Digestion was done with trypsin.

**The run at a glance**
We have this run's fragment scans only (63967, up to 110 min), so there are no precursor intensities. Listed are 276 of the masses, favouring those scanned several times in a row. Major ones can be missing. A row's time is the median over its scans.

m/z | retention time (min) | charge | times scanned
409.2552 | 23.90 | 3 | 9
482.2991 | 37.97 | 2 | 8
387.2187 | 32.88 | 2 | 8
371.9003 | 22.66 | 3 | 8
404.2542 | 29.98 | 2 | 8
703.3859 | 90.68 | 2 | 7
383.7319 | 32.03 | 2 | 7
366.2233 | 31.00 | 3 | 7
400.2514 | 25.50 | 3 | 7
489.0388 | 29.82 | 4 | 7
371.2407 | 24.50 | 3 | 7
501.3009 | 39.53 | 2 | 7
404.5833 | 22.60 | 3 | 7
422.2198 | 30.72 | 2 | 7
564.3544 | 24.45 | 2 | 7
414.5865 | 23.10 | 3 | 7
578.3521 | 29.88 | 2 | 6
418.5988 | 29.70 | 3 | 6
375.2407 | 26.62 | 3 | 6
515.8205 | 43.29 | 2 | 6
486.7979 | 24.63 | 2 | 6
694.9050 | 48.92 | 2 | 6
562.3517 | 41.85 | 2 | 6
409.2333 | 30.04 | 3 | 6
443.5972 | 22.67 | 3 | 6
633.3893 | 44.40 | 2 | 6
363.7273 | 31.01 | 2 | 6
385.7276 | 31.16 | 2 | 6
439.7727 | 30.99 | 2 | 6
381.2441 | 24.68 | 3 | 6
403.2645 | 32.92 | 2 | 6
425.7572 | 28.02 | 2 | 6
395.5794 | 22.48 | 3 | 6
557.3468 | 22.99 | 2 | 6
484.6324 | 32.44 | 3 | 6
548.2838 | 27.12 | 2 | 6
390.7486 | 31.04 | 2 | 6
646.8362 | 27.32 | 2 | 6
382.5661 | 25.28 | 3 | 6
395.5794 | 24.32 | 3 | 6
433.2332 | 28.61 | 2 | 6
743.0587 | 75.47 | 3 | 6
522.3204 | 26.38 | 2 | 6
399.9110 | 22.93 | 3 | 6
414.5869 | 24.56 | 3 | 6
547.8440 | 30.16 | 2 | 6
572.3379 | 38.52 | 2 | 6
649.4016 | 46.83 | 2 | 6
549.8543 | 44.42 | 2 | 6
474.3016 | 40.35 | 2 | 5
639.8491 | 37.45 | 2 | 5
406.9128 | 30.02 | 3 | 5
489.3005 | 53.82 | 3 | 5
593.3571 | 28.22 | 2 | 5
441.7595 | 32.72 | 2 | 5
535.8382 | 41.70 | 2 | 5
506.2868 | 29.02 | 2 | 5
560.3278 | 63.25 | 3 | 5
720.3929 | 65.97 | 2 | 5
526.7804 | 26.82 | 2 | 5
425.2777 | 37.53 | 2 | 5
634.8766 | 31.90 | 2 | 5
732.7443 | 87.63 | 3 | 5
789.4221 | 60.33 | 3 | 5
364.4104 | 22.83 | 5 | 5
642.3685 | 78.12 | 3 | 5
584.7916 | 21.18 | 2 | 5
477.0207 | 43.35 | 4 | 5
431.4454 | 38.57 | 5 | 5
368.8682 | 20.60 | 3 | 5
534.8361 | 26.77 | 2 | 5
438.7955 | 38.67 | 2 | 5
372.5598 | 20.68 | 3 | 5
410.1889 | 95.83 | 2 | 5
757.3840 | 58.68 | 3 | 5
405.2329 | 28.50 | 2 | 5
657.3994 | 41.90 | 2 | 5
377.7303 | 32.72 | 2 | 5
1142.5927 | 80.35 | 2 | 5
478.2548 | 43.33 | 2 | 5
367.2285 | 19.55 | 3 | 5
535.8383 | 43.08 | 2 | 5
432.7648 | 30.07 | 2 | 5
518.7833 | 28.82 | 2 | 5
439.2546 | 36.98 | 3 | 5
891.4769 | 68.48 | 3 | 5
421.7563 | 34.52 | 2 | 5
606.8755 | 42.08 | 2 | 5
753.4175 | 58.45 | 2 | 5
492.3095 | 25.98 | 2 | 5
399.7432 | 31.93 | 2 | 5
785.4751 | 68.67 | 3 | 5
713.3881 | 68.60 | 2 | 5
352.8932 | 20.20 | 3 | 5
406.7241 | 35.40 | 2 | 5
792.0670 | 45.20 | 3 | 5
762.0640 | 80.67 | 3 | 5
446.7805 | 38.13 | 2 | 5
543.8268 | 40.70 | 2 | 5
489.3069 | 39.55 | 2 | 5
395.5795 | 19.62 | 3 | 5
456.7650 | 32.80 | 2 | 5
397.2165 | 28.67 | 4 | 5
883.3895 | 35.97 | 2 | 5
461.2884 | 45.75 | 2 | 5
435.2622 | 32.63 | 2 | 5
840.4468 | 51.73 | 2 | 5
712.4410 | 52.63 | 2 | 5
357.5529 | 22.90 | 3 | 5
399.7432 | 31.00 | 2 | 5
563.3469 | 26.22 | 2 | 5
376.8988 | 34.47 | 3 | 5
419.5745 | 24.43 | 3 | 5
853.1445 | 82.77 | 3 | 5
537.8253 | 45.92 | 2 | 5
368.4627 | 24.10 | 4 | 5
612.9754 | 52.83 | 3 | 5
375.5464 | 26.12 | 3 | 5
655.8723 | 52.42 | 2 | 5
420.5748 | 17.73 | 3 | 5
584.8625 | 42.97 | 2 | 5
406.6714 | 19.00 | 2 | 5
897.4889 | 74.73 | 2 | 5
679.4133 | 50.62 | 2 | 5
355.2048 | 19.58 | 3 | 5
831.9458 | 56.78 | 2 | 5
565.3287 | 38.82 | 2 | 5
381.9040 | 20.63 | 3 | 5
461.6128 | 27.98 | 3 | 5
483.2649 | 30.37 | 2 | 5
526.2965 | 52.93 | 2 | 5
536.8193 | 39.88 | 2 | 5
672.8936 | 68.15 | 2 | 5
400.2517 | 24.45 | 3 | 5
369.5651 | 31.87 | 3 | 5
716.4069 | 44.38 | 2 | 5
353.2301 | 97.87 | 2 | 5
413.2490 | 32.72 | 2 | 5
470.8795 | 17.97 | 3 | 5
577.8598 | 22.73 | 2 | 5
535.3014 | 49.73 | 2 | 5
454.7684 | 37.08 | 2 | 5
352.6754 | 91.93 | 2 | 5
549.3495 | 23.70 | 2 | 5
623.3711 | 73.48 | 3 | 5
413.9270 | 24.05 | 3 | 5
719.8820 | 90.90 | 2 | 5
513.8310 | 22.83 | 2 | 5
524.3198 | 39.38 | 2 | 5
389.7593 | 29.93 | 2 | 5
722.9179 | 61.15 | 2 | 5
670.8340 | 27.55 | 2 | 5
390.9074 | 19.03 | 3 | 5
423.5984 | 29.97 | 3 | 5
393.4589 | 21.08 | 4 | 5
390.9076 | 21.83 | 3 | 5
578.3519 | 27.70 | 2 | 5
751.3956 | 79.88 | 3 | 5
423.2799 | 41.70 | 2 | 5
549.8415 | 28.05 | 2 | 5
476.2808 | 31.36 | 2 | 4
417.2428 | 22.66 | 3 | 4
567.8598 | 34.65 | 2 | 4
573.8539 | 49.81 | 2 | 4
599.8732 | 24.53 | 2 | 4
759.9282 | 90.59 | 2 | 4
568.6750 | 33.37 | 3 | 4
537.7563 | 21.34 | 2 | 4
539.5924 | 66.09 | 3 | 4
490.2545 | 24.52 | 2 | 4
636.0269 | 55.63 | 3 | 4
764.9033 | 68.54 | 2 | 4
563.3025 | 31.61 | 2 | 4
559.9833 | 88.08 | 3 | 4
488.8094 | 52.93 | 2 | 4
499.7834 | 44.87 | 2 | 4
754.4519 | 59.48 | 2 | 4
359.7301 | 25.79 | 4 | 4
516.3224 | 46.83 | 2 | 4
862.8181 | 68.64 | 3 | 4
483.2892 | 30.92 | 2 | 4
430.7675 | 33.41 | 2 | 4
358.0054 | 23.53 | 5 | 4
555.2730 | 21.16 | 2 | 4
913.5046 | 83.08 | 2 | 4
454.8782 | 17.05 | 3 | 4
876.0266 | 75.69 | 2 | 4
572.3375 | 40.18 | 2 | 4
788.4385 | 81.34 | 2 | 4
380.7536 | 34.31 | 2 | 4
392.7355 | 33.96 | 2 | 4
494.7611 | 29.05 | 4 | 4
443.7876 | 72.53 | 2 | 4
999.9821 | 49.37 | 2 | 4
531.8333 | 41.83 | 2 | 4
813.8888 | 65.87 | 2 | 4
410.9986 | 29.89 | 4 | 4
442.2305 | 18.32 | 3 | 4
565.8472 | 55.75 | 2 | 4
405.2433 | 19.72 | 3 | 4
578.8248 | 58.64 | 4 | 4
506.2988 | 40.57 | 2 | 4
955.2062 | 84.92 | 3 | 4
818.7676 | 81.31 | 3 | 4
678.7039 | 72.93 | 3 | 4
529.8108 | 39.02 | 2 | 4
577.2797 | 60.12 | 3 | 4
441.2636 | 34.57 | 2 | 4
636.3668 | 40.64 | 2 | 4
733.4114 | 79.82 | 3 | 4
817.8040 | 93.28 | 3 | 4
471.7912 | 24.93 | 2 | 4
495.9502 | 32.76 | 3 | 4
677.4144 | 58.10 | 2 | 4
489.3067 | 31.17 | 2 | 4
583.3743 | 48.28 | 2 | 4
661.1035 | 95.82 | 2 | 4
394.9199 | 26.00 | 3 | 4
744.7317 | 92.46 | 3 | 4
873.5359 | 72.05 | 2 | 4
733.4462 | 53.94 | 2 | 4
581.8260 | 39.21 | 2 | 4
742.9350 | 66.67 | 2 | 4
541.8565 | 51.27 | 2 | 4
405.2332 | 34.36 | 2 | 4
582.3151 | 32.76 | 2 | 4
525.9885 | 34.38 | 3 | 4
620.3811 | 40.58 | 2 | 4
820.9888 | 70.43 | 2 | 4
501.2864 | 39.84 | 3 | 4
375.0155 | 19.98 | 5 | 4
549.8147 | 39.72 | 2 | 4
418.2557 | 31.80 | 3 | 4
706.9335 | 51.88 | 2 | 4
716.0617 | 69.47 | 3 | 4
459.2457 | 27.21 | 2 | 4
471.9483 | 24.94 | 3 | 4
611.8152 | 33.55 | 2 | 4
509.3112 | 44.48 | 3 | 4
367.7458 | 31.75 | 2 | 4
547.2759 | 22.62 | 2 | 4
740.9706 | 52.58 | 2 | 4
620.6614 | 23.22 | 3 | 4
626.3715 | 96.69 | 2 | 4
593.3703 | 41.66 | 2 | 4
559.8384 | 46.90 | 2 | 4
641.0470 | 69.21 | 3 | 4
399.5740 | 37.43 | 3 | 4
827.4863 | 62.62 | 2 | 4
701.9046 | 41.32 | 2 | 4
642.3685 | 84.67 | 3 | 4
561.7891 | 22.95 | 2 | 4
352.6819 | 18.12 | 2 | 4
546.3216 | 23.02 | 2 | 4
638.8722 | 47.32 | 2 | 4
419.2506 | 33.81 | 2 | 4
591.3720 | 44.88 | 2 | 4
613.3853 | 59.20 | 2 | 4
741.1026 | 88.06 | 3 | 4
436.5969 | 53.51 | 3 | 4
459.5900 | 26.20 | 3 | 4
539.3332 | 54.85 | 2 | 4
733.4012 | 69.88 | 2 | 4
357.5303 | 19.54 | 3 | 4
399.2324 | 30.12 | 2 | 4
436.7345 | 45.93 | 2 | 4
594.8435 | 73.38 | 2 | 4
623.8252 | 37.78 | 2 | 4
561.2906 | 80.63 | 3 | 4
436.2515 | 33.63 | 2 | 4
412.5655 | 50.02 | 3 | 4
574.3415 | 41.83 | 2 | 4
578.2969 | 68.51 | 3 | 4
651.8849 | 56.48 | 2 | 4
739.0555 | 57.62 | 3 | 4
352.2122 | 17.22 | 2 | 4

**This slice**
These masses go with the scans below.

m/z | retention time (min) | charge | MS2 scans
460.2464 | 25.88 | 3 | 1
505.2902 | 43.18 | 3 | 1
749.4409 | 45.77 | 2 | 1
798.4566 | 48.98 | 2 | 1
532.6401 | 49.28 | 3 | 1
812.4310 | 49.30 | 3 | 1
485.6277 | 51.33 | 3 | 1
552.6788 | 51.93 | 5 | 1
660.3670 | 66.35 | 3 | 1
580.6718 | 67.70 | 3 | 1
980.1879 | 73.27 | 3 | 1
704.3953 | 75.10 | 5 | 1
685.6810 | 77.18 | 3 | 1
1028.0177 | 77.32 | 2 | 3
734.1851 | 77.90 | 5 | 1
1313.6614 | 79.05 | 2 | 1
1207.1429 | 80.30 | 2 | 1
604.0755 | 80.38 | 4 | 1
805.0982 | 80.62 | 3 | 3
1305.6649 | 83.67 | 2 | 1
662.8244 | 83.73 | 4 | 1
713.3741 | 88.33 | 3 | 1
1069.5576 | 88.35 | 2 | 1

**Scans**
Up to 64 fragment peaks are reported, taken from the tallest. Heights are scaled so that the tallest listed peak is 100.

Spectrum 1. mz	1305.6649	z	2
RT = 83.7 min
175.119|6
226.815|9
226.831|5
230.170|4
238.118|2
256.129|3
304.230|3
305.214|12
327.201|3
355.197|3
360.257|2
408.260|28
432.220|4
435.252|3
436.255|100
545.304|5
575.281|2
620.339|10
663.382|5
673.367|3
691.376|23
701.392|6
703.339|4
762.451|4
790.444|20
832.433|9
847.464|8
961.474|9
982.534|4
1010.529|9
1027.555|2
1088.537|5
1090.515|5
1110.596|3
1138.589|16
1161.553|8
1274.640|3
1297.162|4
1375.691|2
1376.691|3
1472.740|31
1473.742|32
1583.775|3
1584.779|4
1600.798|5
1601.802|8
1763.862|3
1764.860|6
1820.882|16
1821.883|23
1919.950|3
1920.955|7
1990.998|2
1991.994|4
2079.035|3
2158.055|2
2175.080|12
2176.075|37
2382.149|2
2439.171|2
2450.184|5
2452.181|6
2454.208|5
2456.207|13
Fragment annotation:
m/z 175.119: y(1)
m/z 432.220: y(3)
m/z 545.304: y(4)
m/z 701.392: y(6)
m/z 832.433: y(7)
m/z 961.474: y(8)
m/z 1090.515: y(9)
m/z 1161.553: y(10)
m/z 1274.640: y(11)
m/z 1375.691: y(12)
m/z 1472.740: y(13)
m/z 1600.798: y(14)
m/z 1763.862: y(15)
m/z 1820.882: y(16)
m/z 1919.950: y(17)
m/z 1990.998: y(18)
m/z 2175.080: y(20)
m/z 436.255: b(1)
m/z 620.339: b(3)
m/z 691.376: b(4)
m/z 790.444: b(5)
m/z 847.464: b(6)
m/z 1010.529: b(7)
m/z 1138.589: b(8)
m/z 1583.775: y(14)-NH3
m/z 2158.055: y(20)-NH3
m/z 673.367: b(4)-H2O
m/z 408.260: a(1)
m/z 663.382: a(4)
m/z 762.451: a(5)
m/z 982.534: a(7)
m/z 1110.596: a(8)
m/z 1297.162: precursor-NH3^2
m/z 238.118: int PSA-H2O
m/z 256.129: int PSA
m/z 355.197: int PSAV
m/z 575.281: int PSAVGY
m/z 305.214: cleaved tag
m/z 1376.691: y(12) 13C
m/z 1473.742: y(13) 13C
m/z 1584.779: y(14)-NH3 13C
m/z 1601.802: y(14) 13C
m/z 1764.860: y(15) 13C
m/z 1821.883: y(16) 13C
m/z 1991.994: y(18) 13C
ID: (+304.21)-MPSAVGYQPTLAEEMGVLQER (near certain)

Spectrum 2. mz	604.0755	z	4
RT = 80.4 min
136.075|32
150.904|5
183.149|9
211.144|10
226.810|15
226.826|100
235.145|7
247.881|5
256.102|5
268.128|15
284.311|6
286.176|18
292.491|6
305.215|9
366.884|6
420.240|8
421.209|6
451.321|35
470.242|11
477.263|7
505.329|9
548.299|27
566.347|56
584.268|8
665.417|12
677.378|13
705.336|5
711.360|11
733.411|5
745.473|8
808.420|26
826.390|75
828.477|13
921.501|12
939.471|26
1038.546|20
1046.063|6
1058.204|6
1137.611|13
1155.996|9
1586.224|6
Fragment annotation:
m/z 451.321: y(1)
m/z 566.347: y(2)
m/z 665.417: y(3)
m/z 828.477: y(4)
m/z 420.240: b(1)
m/z 477.263: b(2)
m/z 548.299: b(3)
m/z 711.360: b(4)
m/z 826.390: b(5)
m/z 939.471: b(6)
m/z 1038.546: b(7)
m/z 1137.611: b(8)
m/z 136.075: Y immonium
m/z 305.215: cleaved tag
ID: (+304.21)-DGAYDLVVPSTYYVDK(+304.21) (near certain)

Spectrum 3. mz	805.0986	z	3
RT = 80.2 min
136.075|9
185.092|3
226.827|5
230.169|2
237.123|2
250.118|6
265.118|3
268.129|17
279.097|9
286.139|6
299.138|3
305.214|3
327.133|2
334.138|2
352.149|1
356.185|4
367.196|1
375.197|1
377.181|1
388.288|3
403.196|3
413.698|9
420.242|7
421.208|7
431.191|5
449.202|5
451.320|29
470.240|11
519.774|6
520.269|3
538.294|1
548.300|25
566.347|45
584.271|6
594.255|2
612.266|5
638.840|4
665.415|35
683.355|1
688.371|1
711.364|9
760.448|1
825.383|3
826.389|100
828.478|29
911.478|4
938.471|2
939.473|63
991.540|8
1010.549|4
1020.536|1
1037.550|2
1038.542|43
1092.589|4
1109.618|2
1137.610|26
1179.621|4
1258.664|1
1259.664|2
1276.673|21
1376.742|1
The same neutral mass as scan 2, at another charge and at about the same time. Recurring here: scan 2's b(5), b(6), b(7), b(8), y(1), y(2), y(3) and y(4).
Fragment annotation:
m/z 451.320: y(1)
m/z 566.347: y(2)
m/z 665.415: y(3)
m/z 828.478: y(4)
m/z 991.540: y(5)
m/z 1092.589: y(6)
m/z 1179.621: y(7)
m/z 1276.673: y(8)
m/z 638.840: y(8)^2
m/z 688.371: y(9)^2
m/z 420.242: b(1)
m/z 548.300: b(3)
m/z 711.364: b(4)
m/z 826.389: b(5)
m/z 939.473: b(6)
m/z 1038.542: b(7)
m/z 1137.610: b(8)
m/z 1258.664: y(8)-H2O
m/z 1020.536: b(7)-H2O
m/z 911.478: a(6)
m/z 1010.549: a(7)
m/z 1109.618: a(8)
m/z 185.092: int PS
m/z 237.123: int TY-CO
m/z 265.118: int TY
m/z 268.129: int PST-H2O
m/z 279.097: int YD
m/z 286.139: int PST
m/z 299.138: int YY-CO
m/z 327.133: int YY
m/z 334.138: int STY-H2O
m/z 352.149: int STY
m/z 449.202: int PSTY
m/z 612.266: int PSTYY
m/z 136.075: Y immonium
m/z 305.214: cleaved tag
m/z 1259.664: y(8)-H2O 13C
ID: (+304.21)-DGAYDLVVPSTYYVDK(+304.21) (near certain)

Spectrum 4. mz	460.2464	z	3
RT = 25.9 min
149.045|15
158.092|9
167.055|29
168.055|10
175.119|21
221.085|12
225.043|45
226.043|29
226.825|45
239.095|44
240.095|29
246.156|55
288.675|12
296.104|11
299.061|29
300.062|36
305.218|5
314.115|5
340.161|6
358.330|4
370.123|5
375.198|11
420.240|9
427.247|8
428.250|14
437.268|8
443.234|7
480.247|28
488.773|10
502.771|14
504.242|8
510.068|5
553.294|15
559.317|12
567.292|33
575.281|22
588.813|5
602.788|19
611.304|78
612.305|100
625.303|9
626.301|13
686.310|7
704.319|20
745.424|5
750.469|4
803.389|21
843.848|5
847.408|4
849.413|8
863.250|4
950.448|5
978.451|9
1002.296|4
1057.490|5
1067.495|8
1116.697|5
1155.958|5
Fragment annotation:
m/z 175.119: y(1)
m/z 246.156: y(2)
m/z 375.198: y(3)
m/z 504.242: y(4)
m/z 575.281: y(5)
m/z 704.319: y(6)
m/z 803.389: y(7)
m/z 480.247: y(8)^2
m/z 420.240: b(1)
m/z 288.675: b(2)^2
m/z 502.771: b(6)^2
m/z 567.292: b(7)^2
m/z 158.092: y(1)-NH3
m/z 686.310: y(6)-H2O
m/z 559.317: b(2)-NH3
ID: (+304.21)-DRVEAEEAR (near certain)

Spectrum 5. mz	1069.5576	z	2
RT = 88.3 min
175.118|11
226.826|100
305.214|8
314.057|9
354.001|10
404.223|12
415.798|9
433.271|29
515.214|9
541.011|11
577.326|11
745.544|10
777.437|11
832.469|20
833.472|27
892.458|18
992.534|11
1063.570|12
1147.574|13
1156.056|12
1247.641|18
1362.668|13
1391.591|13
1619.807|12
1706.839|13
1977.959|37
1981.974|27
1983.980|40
Fragment annotation:
m/z 175.118: y(1)
m/z 404.223: y(4)
m/z 832.469: y(8)
m/z 1147.574: y(11)
m/z 433.271: b(1)
m/z 577.326: b(3)
m/z 777.437: b(5)
m/z 892.458: b(6)
m/z 305.214: cleaved tag
ID: (+304.21)-QSGSLDVAEDMLALASAR (very likely)

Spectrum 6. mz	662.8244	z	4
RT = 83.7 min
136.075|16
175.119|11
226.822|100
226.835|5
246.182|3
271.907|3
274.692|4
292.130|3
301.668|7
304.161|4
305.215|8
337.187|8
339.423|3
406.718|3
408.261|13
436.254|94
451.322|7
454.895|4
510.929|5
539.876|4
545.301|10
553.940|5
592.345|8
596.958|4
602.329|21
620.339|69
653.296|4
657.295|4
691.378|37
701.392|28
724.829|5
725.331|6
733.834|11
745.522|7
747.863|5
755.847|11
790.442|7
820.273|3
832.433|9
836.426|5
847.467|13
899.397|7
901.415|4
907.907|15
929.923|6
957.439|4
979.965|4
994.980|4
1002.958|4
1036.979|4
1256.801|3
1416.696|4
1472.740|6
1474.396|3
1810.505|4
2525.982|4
Compared with scan 1, the neutral mass is about 37.95 Da heavier. Recurring here: that scan's b(3), b(4), b(5), b(6), y(1), y(4), y(6) and y(7).
Fragment annotation:
m/z 175.119: y(1)
m/z 304.161: y(2)
m/z 545.301: y(4)
m/z 701.392: y(6)
m/z 832.433: y(7)
m/z 755.847: y(13)^2
m/z 901.415: y(15)^2
m/z 929.923: y(16)^2
m/z 436.254: b(1)
m/z 620.339: b(3)
m/z 691.378: b(4)
m/z 790.442: b(5)
m/z 847.467: b(6)
m/z 602.329: b(3)-H2O
m/z 408.261: a(1)
m/z 592.345: a(3)
m/z 292.130: int YQ
m/z 136.075: Y immonium
m/z 305.215: cleaved tag
ID: (+304.21)-MPSAVGYQPTLAEEMGVLQER plus a potassium ion in place of a proton (+37.956 Da), site not determined (very likely)

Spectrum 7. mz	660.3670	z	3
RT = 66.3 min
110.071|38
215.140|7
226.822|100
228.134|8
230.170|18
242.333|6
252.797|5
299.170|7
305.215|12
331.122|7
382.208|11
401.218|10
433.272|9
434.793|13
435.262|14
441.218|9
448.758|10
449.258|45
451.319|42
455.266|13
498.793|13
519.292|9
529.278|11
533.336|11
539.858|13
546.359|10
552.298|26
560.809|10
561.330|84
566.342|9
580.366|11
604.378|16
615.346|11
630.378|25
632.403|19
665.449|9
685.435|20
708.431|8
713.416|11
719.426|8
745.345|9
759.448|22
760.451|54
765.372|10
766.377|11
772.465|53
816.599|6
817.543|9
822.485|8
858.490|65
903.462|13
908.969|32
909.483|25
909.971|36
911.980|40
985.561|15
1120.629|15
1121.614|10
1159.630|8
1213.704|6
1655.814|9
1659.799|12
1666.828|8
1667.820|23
Fragment annotation: nothing assigned
ID: no peptide assigned

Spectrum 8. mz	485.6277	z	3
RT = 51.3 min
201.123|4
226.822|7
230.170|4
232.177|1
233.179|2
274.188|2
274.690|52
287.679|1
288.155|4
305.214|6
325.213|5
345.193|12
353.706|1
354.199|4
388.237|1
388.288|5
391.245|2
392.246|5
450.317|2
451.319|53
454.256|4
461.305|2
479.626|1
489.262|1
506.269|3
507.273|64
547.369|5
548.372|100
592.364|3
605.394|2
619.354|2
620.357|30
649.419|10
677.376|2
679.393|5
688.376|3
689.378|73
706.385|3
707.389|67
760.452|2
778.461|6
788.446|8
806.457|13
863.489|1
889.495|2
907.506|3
Fragment annotation:
m/z 451.319: y(1)
m/z 548.372: y(2)
m/z 274.690: y(2)^2
m/z 649.419: y(3)
m/z 325.213: y(3)^2
m/z 392.246: b(1)
m/z 507.273: b(2)
m/z 620.357: b(3)
m/z 707.389: b(4)
m/z 806.457: b(5)
m/z 907.506: b(6)
m/z 489.262: b(2)-H2O
m/z 689.378: b(4)-H2O
m/z 788.446: b(5)-H2O
m/z 889.495: b(6)-H2O
m/z 592.364: a(3)
m/z 679.393: a(4)
m/z 778.461: a(5)
m/z 479.626: precursor-H2O^3
m/z 201.123: int IS
m/z 288.155: int SVT
m/z 305.214: cleaved tag
ID: (+304.21)-SDISVTPK(+304.21) (near certain)

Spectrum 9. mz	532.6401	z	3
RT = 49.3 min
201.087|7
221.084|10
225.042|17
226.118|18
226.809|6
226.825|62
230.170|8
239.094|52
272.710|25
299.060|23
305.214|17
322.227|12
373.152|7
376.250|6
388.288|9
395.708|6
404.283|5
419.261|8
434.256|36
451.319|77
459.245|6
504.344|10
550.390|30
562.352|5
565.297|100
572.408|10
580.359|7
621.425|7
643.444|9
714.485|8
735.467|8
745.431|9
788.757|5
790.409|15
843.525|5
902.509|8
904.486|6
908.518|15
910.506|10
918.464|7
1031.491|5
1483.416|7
Fragment annotation:
m/z 451.319: y(1)
m/z 550.390: y(2)
m/z 735.467: y(4)
m/z 434.256: b(1)
m/z 565.297: b(2)
m/z 790.409: b(4)
m/z 918.464: b(6)
m/z 305.214: cleaved tag
ID: (+304.21)-EMPQAGQVK(+304.21) (near certain)

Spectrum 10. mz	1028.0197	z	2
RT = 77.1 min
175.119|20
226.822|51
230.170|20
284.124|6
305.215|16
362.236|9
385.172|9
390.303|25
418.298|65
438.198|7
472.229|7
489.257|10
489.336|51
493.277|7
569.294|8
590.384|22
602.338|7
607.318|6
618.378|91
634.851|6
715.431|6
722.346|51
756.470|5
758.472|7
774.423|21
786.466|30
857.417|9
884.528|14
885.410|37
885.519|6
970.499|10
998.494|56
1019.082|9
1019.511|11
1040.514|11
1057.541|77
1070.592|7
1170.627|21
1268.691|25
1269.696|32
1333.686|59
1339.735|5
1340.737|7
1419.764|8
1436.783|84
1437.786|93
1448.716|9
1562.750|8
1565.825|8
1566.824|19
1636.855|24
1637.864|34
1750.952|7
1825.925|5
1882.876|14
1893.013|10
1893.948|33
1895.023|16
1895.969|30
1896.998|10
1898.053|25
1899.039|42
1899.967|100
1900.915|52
Fragment annotation:
m/z 175.119: y(1)
m/z 489.257: y(3)
m/z 602.338: y(4)
m/z 774.423: y(6)
m/z 1057.541: y(9)
m/z 1170.627: y(10)
m/z 1333.686: y(11)
m/z 1448.716: y(12)
m/z 1562.750: y(13)
m/z 362.236: b(1)
m/z 493.277: b(2)
m/z 607.318: b(3)
m/z 722.346: b(4)
m/z 885.410: b(5)
m/z 998.494: b(6)
m/z 472.229: y(3)-NH3
m/z 1040.514: y(9)-NH3
m/z 857.417: a(5)
m/z 970.499: a(6)
m/z 1019.511: precursor-NH3^2
m/z 284.124: int PGE
m/z 385.172: int PGET
m/z 569.294: int PGETAI
m/z 305.215: cleaved tag
ID: (+304.21)-GMNDYLPGETAIWQR (near certain)
Apparently also in the isolation window: (+304.21)-LAEPAPTGEQLQNILR, charge 2, m/z 1027.58; its peaks: b(2) 489.336, b(3) 618.378, b(4) 715.431, y(6) 756.470, b(5) 786.466, y(7) 884.528, y(9) 1070.592, y(11) 1268.691, y(12) 1339.735, y(13) 1436.783, y(14) 1565.825, y(15) 1636.855

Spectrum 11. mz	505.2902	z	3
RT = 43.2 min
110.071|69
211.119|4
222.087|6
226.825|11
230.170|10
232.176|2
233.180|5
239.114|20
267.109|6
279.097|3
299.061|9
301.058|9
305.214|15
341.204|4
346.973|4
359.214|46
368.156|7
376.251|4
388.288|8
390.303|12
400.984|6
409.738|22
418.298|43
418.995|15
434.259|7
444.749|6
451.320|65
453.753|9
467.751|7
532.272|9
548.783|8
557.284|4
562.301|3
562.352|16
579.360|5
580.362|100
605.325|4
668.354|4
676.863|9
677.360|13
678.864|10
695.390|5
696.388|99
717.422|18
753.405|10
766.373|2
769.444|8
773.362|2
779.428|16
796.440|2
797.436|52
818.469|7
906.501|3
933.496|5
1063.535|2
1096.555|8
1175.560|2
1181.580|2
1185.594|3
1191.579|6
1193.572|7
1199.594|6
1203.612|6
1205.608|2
Fragment annotation:
m/z 451.320: y(1)
m/z 580.362: y(2)
m/z 717.422: y(3)
m/z 359.214: y(3)^2
m/z 818.469: y(4)
m/z 409.738: y(4)^2
m/z 933.496: y(5)
m/z 1096.555: y(6)
m/z 548.783: y(6)^2
m/z 418.298: b(1)
m/z 696.388: b(3)
m/z 797.436: b(4)
m/z 467.751: b(5)^2
m/z 1063.535: b(6)
m/z 532.272: b(6)^2
m/z 562.352: y(2)-H2O
m/z 779.428: b(4)-H2O
m/z 390.303: a(1)
m/z 769.444: a(4)
m/z 211.119: int TH-CO
m/z 239.114: int TH
m/z 267.109: int HE
m/z 279.097: int YD
m/z 368.156: int THE
m/z 110.071: H immonium
m/z 305.214: cleaved tag
ID: (+304.21)-IYDTHEK(+304.21) (near certain)

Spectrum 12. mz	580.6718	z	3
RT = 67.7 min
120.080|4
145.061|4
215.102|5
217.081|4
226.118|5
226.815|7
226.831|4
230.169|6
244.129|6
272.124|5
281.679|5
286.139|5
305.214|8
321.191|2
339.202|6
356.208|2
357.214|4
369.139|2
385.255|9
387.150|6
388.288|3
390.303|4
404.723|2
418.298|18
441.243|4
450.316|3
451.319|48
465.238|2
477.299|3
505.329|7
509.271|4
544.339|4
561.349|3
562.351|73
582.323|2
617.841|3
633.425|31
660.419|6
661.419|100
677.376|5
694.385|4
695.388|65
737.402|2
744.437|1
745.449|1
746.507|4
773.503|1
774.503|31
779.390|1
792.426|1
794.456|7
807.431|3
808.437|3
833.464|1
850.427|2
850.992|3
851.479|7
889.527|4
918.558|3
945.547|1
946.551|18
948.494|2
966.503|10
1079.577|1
Fragment annotation:
m/z 451.319: y(1)
m/z 695.388: y(3)
m/z 794.456: y(4)
m/z 851.479: y(5)
m/z 966.503: y(6)
m/z 418.298: b(1)
m/z 505.329: b(2)
m/z 562.351: b(3)
m/z 661.419: b(4)
m/z 774.503: b(5)
m/z 889.527: b(6)
m/z 946.551: b(7)
m/z 281.679: y(2)-H2O^2
m/z 677.376: y(3)-H2O
m/z 833.464: y(5)-H2O
m/z 948.494: y(6)-H2O
m/z 544.339: b(3)-H2O
m/z 390.303: a(1)
m/z 633.425: a(4)
m/z 746.507: a(5)
m/z 918.558: a(7)
m/z 145.061: int SG
m/z 215.102: int VD
m/z 226.118: int SGV-H2O
m/z 244.129: int SGV
m/z 272.124: int N(+0.98)GV
m/z 286.139: int LN(+0.98)G
m/z 357.214: int SGVL
m/z 387.150: int N(+0.98)GVD
m/z 305.214: cleaved tag
ID: (+304.21)-LSGVLN(+0.98)GVDEK(+304.21) (near certain)

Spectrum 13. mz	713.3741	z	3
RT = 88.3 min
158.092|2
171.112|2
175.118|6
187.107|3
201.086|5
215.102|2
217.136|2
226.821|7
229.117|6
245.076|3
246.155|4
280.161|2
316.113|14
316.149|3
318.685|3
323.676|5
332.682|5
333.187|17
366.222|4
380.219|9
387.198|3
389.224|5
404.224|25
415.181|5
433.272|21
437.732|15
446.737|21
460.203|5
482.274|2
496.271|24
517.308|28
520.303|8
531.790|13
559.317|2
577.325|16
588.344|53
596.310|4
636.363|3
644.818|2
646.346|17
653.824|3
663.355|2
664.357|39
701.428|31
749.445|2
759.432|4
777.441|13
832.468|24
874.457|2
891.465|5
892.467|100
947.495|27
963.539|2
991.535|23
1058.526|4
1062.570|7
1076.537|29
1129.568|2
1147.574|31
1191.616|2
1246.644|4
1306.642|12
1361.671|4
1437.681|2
The same neutral mass as scan 5, at another charge and at about the same time. The peaks in common include scan 5's b(1), b(3), b(5), b(6), y(1), y(4), y(8) and y(11).
Fragment annotation:
m/z 175.118: y(1)
m/z 246.155: y(2)
m/z 333.187: y(3)
m/z 404.224: y(4)
m/z 517.308: y(5)
m/z 588.344: y(6)
m/z 701.428: y(7)
m/z 832.468: y(8)
m/z 947.495: y(9)
m/z 1076.537: y(10)
m/z 1147.574: y(11)
m/z 1246.644: y(12)
m/z 1361.671: y(13)
m/z 433.272: b(1)
m/z 520.303: b(2)
m/z 577.325: b(3)
m/z 664.357: b(4)
m/z 777.441: b(5)
m/z 892.467: b(6)
m/z 991.535: b(7)
m/z 1062.570: b(8)
m/z 1191.616: b(9)
m/z 1306.642: b(10)
m/z 1437.681: b(11)
m/z 158.092: y(1)-NH3
m/z 387.198: y(4)-NH3
m/z 1058.526: y(10)-H2O
m/z 1129.568: y(11)-H2O
m/z 559.317: b(3)-H2O
m/z 646.346: b(4)-H2O
m/z 759.432: b(5)-H2O
m/z 874.457: b(6)-H2O
m/z 636.363: a(4)
m/z 749.445: a(5)
m/z 963.539: a(7)
m/z 171.112: int VA
m/z 187.107: int DV-CO
m/z 201.086: int AE
m/z 215.102: int DV
m/z 229.117: int LD
m/z 245.076: int ED
m/z 316.113: int AED
m/z 316.149: int SLD
m/z 415.181: int DVAE
ID: (+304.21)-QSGSLDVAEDMLALASAR (near certain)

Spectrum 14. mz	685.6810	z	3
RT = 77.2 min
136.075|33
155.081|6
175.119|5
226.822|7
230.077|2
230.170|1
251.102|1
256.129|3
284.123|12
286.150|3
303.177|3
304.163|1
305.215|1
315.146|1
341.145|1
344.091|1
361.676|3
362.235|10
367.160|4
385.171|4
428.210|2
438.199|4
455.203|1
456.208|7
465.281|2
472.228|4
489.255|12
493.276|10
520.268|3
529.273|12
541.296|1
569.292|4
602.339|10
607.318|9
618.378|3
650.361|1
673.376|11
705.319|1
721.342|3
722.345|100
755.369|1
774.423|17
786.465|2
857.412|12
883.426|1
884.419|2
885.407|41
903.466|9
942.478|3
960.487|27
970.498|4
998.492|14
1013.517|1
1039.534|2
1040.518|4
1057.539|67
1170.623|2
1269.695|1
The same neutral mass as scan 10, at another charge and at about the same time. Shared peaks include scan 10's b(5), b(6), y(1), y(3), y(4), y(6), y(9) and y(10).
Fragment annotation:
m/z 175.119: y(1)
m/z 303.177: y(2)
m/z 489.255: y(3)
m/z 602.339: y(4)
m/z 673.376: y(5)
m/z 774.423: y(6)
m/z 903.466: y(7)
m/z 960.487: y(8)
m/z 1057.539: y(9)
m/z 529.273: y(9)^2
m/z 1170.623: y(10)
m/z 362.235: b(1)
m/z 493.276: b(2)
m/z 607.318: b(3)
m/z 722.345: b(4)
m/z 885.407: b(5)
m/z 998.492: b(6)
m/z 286.150: y(2)-NH3
m/z 472.228: y(3)-NH3
m/z 942.478: y(8)-H2O
m/z 1039.534: y(9)-H2O
m/z 1040.518: y(9)-NH3
m/z 520.268: y(9)-H2O^2
m/z 705.319: b(4)-NH3
m/z 465.281: a(2)
m/z 857.412: a(5)
m/z 970.498: a(6)
m/z 155.081: int PG
m/z 230.077: int ND
m/z 284.123: int PGE
m/z 315.146: int WQ
m/z 385.171: int PGET
m/z 456.208: int PGETA
m/z 569.292: int PGETAI
m/z 136.075: Y immonium
m/z 305.215: cleaved tag
ID: (+304.21)-GMNDYLPGETAIWQR (near certain)

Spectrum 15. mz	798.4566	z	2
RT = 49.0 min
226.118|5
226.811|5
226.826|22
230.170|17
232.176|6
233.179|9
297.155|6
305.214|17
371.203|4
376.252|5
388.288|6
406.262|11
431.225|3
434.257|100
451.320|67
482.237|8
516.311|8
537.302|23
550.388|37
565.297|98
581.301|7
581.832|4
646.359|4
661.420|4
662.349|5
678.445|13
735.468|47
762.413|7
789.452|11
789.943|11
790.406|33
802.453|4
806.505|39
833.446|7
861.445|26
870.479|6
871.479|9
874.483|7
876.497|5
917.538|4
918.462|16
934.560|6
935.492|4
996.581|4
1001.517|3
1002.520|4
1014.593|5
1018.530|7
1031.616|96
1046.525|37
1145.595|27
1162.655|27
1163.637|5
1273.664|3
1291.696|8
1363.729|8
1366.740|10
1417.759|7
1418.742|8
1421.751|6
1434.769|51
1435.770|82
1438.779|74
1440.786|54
Same neutral mass as scan 9, at another charge and at about the same time. Recurring here: scan 9's b(1), b(2), b(4), b(6), y(1), y(2) and y(4).
Fragment annotation:
m/z 451.320: y(1)
m/z 550.388: y(2)
m/z 678.445: y(3)
m/z 735.468: y(4)
m/z 806.505: y(5)
m/z 934.560: y(6)
m/z 1031.616: y(7)
m/z 516.311: y(7)^2
m/z 1162.655: y(8)
m/z 581.832: y(8)^2
m/z 434.257: b(1)
m/z 565.297: b(2)
m/z 662.349: b(3)
m/z 790.406: b(4)
m/z 861.445: b(5)
m/z 918.462: b(6)
m/z 1046.525: b(7)
m/z 1145.595: b(8)
m/z 661.420: y(3)-NH3
m/z 917.538: y(6)-NH3
m/z 1014.593: y(7)-NH3
m/z 406.262: a(1)
m/z 537.302: a(2)
m/z 762.413: a(4)
m/z 833.446: a(5)
m/z 1018.530: a(7)
m/z 789.452: precursor-H2O^2
m/z 789.943: precursor-NH3^2
m/z 226.118: int PQ
m/z 297.155: int PQA
m/z 482.237: int PQAGQ
m/z 581.301: int PQAGQV
m/z 305.214: cleaved tag
ID: (+304.21)-EMPQAGQVK(+304.21) (near certain)

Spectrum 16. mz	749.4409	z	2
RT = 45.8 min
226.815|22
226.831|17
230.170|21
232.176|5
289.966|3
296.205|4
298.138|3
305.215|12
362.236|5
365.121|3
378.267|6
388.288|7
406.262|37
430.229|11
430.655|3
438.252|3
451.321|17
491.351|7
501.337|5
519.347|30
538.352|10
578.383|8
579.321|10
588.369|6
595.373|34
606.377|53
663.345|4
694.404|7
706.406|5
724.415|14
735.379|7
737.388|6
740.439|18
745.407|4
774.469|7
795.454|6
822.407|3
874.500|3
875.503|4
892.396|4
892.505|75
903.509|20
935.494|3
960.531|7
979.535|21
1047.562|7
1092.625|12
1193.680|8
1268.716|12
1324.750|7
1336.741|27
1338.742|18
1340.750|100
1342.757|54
Fragment annotation:
m/z 451.321: y(1)
m/z 538.352: y(2)
m/z 595.373: y(3)
m/z 724.415: y(4)
m/z 795.454: y(5)
m/z 892.505: y(6)
m/z 979.535: y(7)
m/z 1092.625: y(8)
m/z 406.262: b(1)
m/z 519.347: b(2)
m/z 606.377: b(3)
m/z 774.469: b(5)
m/z 903.509: b(6)
m/z 960.531: b(7)
m/z 1047.562: b(8)
m/z 706.406: y(4)-H2O
m/z 874.500: y(6)-H2O
m/z 501.337: b(2)-H2O
m/z 588.369: b(3)-H2O
m/z 378.267: a(1)
m/z 491.351: a(2)
m/z 578.383: a(3)
m/z 740.439: precursor-H2O^2
m/z 298.138: int PAE
m/z 305.215: cleaved tag
ID: (+304.21)-TLSPAEGSK(+304.21) (near certain)

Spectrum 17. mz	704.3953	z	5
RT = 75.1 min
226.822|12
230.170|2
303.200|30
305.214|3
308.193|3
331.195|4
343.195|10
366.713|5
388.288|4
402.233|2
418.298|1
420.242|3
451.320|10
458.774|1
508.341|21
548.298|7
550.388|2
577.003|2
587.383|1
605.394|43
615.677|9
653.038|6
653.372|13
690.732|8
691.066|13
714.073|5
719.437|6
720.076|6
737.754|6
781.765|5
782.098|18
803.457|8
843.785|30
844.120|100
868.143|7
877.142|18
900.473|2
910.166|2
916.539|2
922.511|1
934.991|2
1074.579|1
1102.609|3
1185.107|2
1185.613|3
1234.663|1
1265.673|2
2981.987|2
Fragment annotation:
m/z 451.320: y(1)
m/z 508.341: y(2)
m/z 605.394: y(3)
m/z 303.200: y(3)^2
m/z 719.437: y(4)
m/z 420.242: b(1)
m/z 548.298: b(2)
m/z 803.457: b(5)
m/z 916.539: b(6)
m/z 1102.609: b(8)
m/z 577.003: b(11)^3
m/z 922.511: b(12)^2
m/z 653.038: b(13)^3
m/z 690.732: b(14)^3
m/z 781.765: b(17)^3
m/z 843.785: b(19)^3
m/z 587.383: y(3)-H2O
m/z 305.214: cleaved tag
m/z 653.372: b(13)^3 13C
m/z 691.066: b(14)^3 13C
m/z 782.098: b(17)^3 13C
m/z 844.120: b(19)^3 13C
ID: (+304.21)-DQLAAIADGHK(+304.21)DILSADADVVANPGK(+304.21) isolated at M+1 (near certain)

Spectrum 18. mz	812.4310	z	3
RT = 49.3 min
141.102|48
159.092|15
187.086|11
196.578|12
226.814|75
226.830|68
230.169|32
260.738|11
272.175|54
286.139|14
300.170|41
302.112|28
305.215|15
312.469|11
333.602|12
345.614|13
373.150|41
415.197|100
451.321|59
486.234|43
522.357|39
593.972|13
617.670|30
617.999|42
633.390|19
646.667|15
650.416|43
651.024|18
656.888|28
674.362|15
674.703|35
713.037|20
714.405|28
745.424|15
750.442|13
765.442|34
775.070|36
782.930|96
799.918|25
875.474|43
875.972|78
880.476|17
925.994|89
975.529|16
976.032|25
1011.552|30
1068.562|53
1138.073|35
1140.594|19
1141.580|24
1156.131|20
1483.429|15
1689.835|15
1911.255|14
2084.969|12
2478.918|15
Fragment annotation:
m/z 451.321: y(1)
m/z 522.357: y(2)
m/z 650.416: y(3)
m/z 765.442: y(4)
m/z 880.476: y(5)
m/z 656.888: y(6)^2
m/z 714.405: y(7)^2
m/z 782.930: y(8)^2
m/z 875.474: y(10)^2
m/z 925.994: y(11)^2
m/z 975.529: y(12)^2
m/z 1068.562: y(14)^2
m/z 300.170: b(2)
m/z 415.197: b(3)
m/z 486.234: b(4)
m/z 633.390: y(3)-NH3
m/z 272.175: a(2)
m/z 286.139: int DAV
m/z 302.112: int WD
m/z 373.150: int WDA
m/z 159.092: W immonium
m/z 305.215: cleaved tag
m/z 875.972: y(10)^2 13C
m/z 976.032: y(12)^2 13C
ID: LWDAVTGQHDK(+304.21)DDQAK(+304.21) (near certain)

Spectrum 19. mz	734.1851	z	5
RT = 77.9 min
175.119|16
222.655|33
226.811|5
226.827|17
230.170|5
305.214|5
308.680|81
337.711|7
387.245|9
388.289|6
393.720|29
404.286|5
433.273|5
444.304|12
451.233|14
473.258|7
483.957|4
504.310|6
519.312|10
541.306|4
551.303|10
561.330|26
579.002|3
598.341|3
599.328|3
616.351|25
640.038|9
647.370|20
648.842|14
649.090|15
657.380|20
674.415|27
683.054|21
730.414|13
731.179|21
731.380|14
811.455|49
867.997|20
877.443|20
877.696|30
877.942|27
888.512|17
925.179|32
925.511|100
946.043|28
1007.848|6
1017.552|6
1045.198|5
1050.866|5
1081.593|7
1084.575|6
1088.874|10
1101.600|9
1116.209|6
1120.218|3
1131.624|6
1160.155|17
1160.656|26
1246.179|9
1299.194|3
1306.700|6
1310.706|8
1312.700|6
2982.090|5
Fragment annotation: nothing assigned
ID: unidentified
Seems to contain ions of: (+304.21)-GAAGIVDEK(+304.21)GDLVGVITDGDIRR, charge 4, m/z 734.42; its peaks: y(1) 175.119, b(2) 433.273, y(3) 444.304, b(3) 504.310, b(4) 561.330, y(5) 616.351, b(5) 674.415, y(6) 731.380, b(7) 888.512, b(8) 1017.552, y(10) 1101.600

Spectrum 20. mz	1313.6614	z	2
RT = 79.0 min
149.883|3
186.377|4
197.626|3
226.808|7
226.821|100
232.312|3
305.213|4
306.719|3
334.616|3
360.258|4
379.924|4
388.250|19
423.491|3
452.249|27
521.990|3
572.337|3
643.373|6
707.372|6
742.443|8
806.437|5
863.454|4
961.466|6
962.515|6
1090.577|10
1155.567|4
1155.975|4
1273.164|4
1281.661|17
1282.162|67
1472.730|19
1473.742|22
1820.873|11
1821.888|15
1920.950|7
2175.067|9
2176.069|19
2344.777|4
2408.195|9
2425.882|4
Against scan 1, this peptide measures about 15.99 Da heavier. Shared peaks include that scan's y(8), y(13), y(16) and y(20). Shifted by that mass: that scan's b(1) to 452.249, b(4) to 707.372, b(5) to 806.437, b(6) to 863.454.
Fragment annotation:
m/z 961.466: y(8)
m/z 1472.730: y(13)
m/z 1820.873: y(16)
m/z 2175.067: y(20)
m/z 452.249: b(1)
m/z 707.372: b(4)
m/z 806.437: b(5)
m/z 863.454: b(6)
m/z 572.337: b(3)-CH4SO
m/z 643.373: b(4)-CH4SO
m/z 742.443: b(5)-CH4SO
m/z 1090.577: b(8)-CH4SO
m/z 1281.661: precursor-CH4SO^2
m/z 305.213: cleaved tag
m/z 1473.742: y(13) 13C
m/z 1821.888: y(16) 13C
m/z 2176.069: y(20) 13C
ID: (+304.21)-M(+15.99)PSAVGYQPTLAEEMGVLQER (very likely)

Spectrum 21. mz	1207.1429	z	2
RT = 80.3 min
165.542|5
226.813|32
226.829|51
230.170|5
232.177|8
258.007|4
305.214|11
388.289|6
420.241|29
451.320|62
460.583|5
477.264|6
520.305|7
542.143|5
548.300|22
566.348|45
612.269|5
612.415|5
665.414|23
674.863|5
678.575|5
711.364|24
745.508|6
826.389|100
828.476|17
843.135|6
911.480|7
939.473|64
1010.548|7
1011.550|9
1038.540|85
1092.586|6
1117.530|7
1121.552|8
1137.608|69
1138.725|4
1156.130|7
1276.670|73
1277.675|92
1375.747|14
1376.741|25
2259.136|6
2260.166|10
Same neutral mass as scan 2, at another charge and at about the same time. Recurring here: scan 2's b(5), b(6), b(7), b(8), y(1), y(2), y(3) and y(4).
Fragment annotation:
m/z 451.320: y(1)
m/z 566.348: y(2)
m/z 665.414: y(3)
m/z 828.476: y(4)
m/z 1092.586: y(6)
m/z 1276.670: y(8)
m/z 1375.747: y(9)
m/z 420.241: b(1)
m/z 477.264: b(2)
m/z 548.300: b(3)
m/z 711.364: b(4)
m/z 826.389: b(5)
m/z 939.473: b(6)
m/z 1038.540: b(7)
m/z 1137.608: b(8)
m/z 520.305: a(3)
m/z 911.480: a(6)
m/z 1010.548: a(7)
m/z 612.269: int PSTYY
m/z 305.214: cleaved tag
m/z 1277.675: y(8) 13C
ID: (+304.21)-DGAYDLVVPSTYYVDK(+304.21) (near certain)

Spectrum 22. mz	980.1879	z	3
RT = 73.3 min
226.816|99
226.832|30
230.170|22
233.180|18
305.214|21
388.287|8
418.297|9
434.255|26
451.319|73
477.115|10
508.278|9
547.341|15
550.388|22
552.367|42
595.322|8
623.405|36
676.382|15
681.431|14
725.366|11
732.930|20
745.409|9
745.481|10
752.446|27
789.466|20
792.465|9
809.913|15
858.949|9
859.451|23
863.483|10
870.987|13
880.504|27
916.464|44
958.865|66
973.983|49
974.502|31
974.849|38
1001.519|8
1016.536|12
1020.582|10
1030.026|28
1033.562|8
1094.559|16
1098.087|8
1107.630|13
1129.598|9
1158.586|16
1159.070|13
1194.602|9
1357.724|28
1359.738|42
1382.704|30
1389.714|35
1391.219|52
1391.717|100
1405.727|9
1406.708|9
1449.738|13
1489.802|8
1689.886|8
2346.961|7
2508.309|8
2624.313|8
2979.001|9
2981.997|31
Fragment annotation:
m/z 451.319: y(1)
m/z 552.367: y(2)
m/z 623.405: y(3)
m/z 752.446: y(4)
m/z 880.504: y(5)
m/z 1107.630: y(7)
m/z 745.409: y(11)^2
m/z 418.297: b(1)
m/z 859.451: b(4)
m/z 508.278: b(5)^2
m/z 1449.738: b(9)
m/z 725.366: b(9)^2
m/z 858.949: b(12)^2
m/z 916.464: b(13)^2
m/z 1030.026: b(15)^2
m/z 1158.586: b(17)^2
m/z 863.483: y(5)-NH3
m/z 974.502: precursor-NH3^3
m/z 305.214: cleaved tag
ID: (+304.21)-LYYDRGEFTPAVDNLQEATK(+304.21) (near certain)

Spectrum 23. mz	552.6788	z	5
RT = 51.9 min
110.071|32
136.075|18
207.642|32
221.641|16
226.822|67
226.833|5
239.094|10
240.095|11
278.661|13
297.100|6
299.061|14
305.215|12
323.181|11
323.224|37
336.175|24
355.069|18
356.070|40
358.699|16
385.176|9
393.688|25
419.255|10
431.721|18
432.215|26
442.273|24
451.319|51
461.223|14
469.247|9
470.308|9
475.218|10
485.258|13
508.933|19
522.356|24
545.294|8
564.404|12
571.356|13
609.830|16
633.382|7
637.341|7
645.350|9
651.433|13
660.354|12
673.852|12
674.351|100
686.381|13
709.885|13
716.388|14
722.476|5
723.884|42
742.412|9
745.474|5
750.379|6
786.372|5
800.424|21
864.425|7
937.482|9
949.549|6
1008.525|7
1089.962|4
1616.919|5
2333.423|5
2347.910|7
Fragment annotation: nothing assigned
ID: unassigned

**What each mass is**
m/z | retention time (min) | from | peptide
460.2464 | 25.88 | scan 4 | (+304.21)-DRVEAEEAR
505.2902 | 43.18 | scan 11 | (+304.21)-IYDTHEK(+304.21)
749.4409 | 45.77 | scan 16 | (+304.21)-TLSPAEGSK(+304.21)
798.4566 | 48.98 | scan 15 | (+304.21)-EMPQAGQVK(+304.21)
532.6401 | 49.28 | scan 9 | (+304.21)-EMPQAGQVK(+304.21)
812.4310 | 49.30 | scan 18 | LWDAVTGQHDK(+304.21)DDQAK(+304.21)
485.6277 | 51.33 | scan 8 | (+304.21)-SDISVTPK(+304.21)
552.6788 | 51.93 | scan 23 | unknown
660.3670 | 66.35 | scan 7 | unknown
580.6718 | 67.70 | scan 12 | (+304.21)-LSGVLN(+0.98)GVDEK(+304.21)
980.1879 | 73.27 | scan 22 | (+304.21)-LYYDRGEFTPAVDNLQEATK(+304.21)
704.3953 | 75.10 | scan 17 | (+304.21)-DQLAAIADGHK(+304.21)DILSADADVVANPGK(+304.21) isolated at M+1
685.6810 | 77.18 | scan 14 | (+304.21)-GMNDYLPGETAIWQR
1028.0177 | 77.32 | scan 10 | (+304.21)-GMNDYLPGETAIWQR
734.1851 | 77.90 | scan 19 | unknown
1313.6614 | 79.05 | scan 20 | (+304.21)-M(+15.99)PSAVGYQPTLAEEMGVLQER
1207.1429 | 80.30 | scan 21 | (+304.21)-DGAYDLVVPSTYYVDK(+304.21)
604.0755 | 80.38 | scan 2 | (+304.21)-DGAYDLVVPSTYYVDK(+304.21)
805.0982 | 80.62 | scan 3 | (+304.21)-DGAYDLVVPSTYYVDK(+304.21)
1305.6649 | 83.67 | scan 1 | (+304.21)-MPSAVGYQPTLAEEMGVLQER
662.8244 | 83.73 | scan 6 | (+304.21)-MPSAVGYQPTLAEEMGVLQER, carrying a potassium ion in place of a proton (+37.956 Da) at an undetermined site
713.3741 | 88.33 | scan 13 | (+304.21)-QSGSLDVAEDMLALASAR
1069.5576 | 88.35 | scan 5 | (+304.21)-QSGSLDVAEDMLALASAR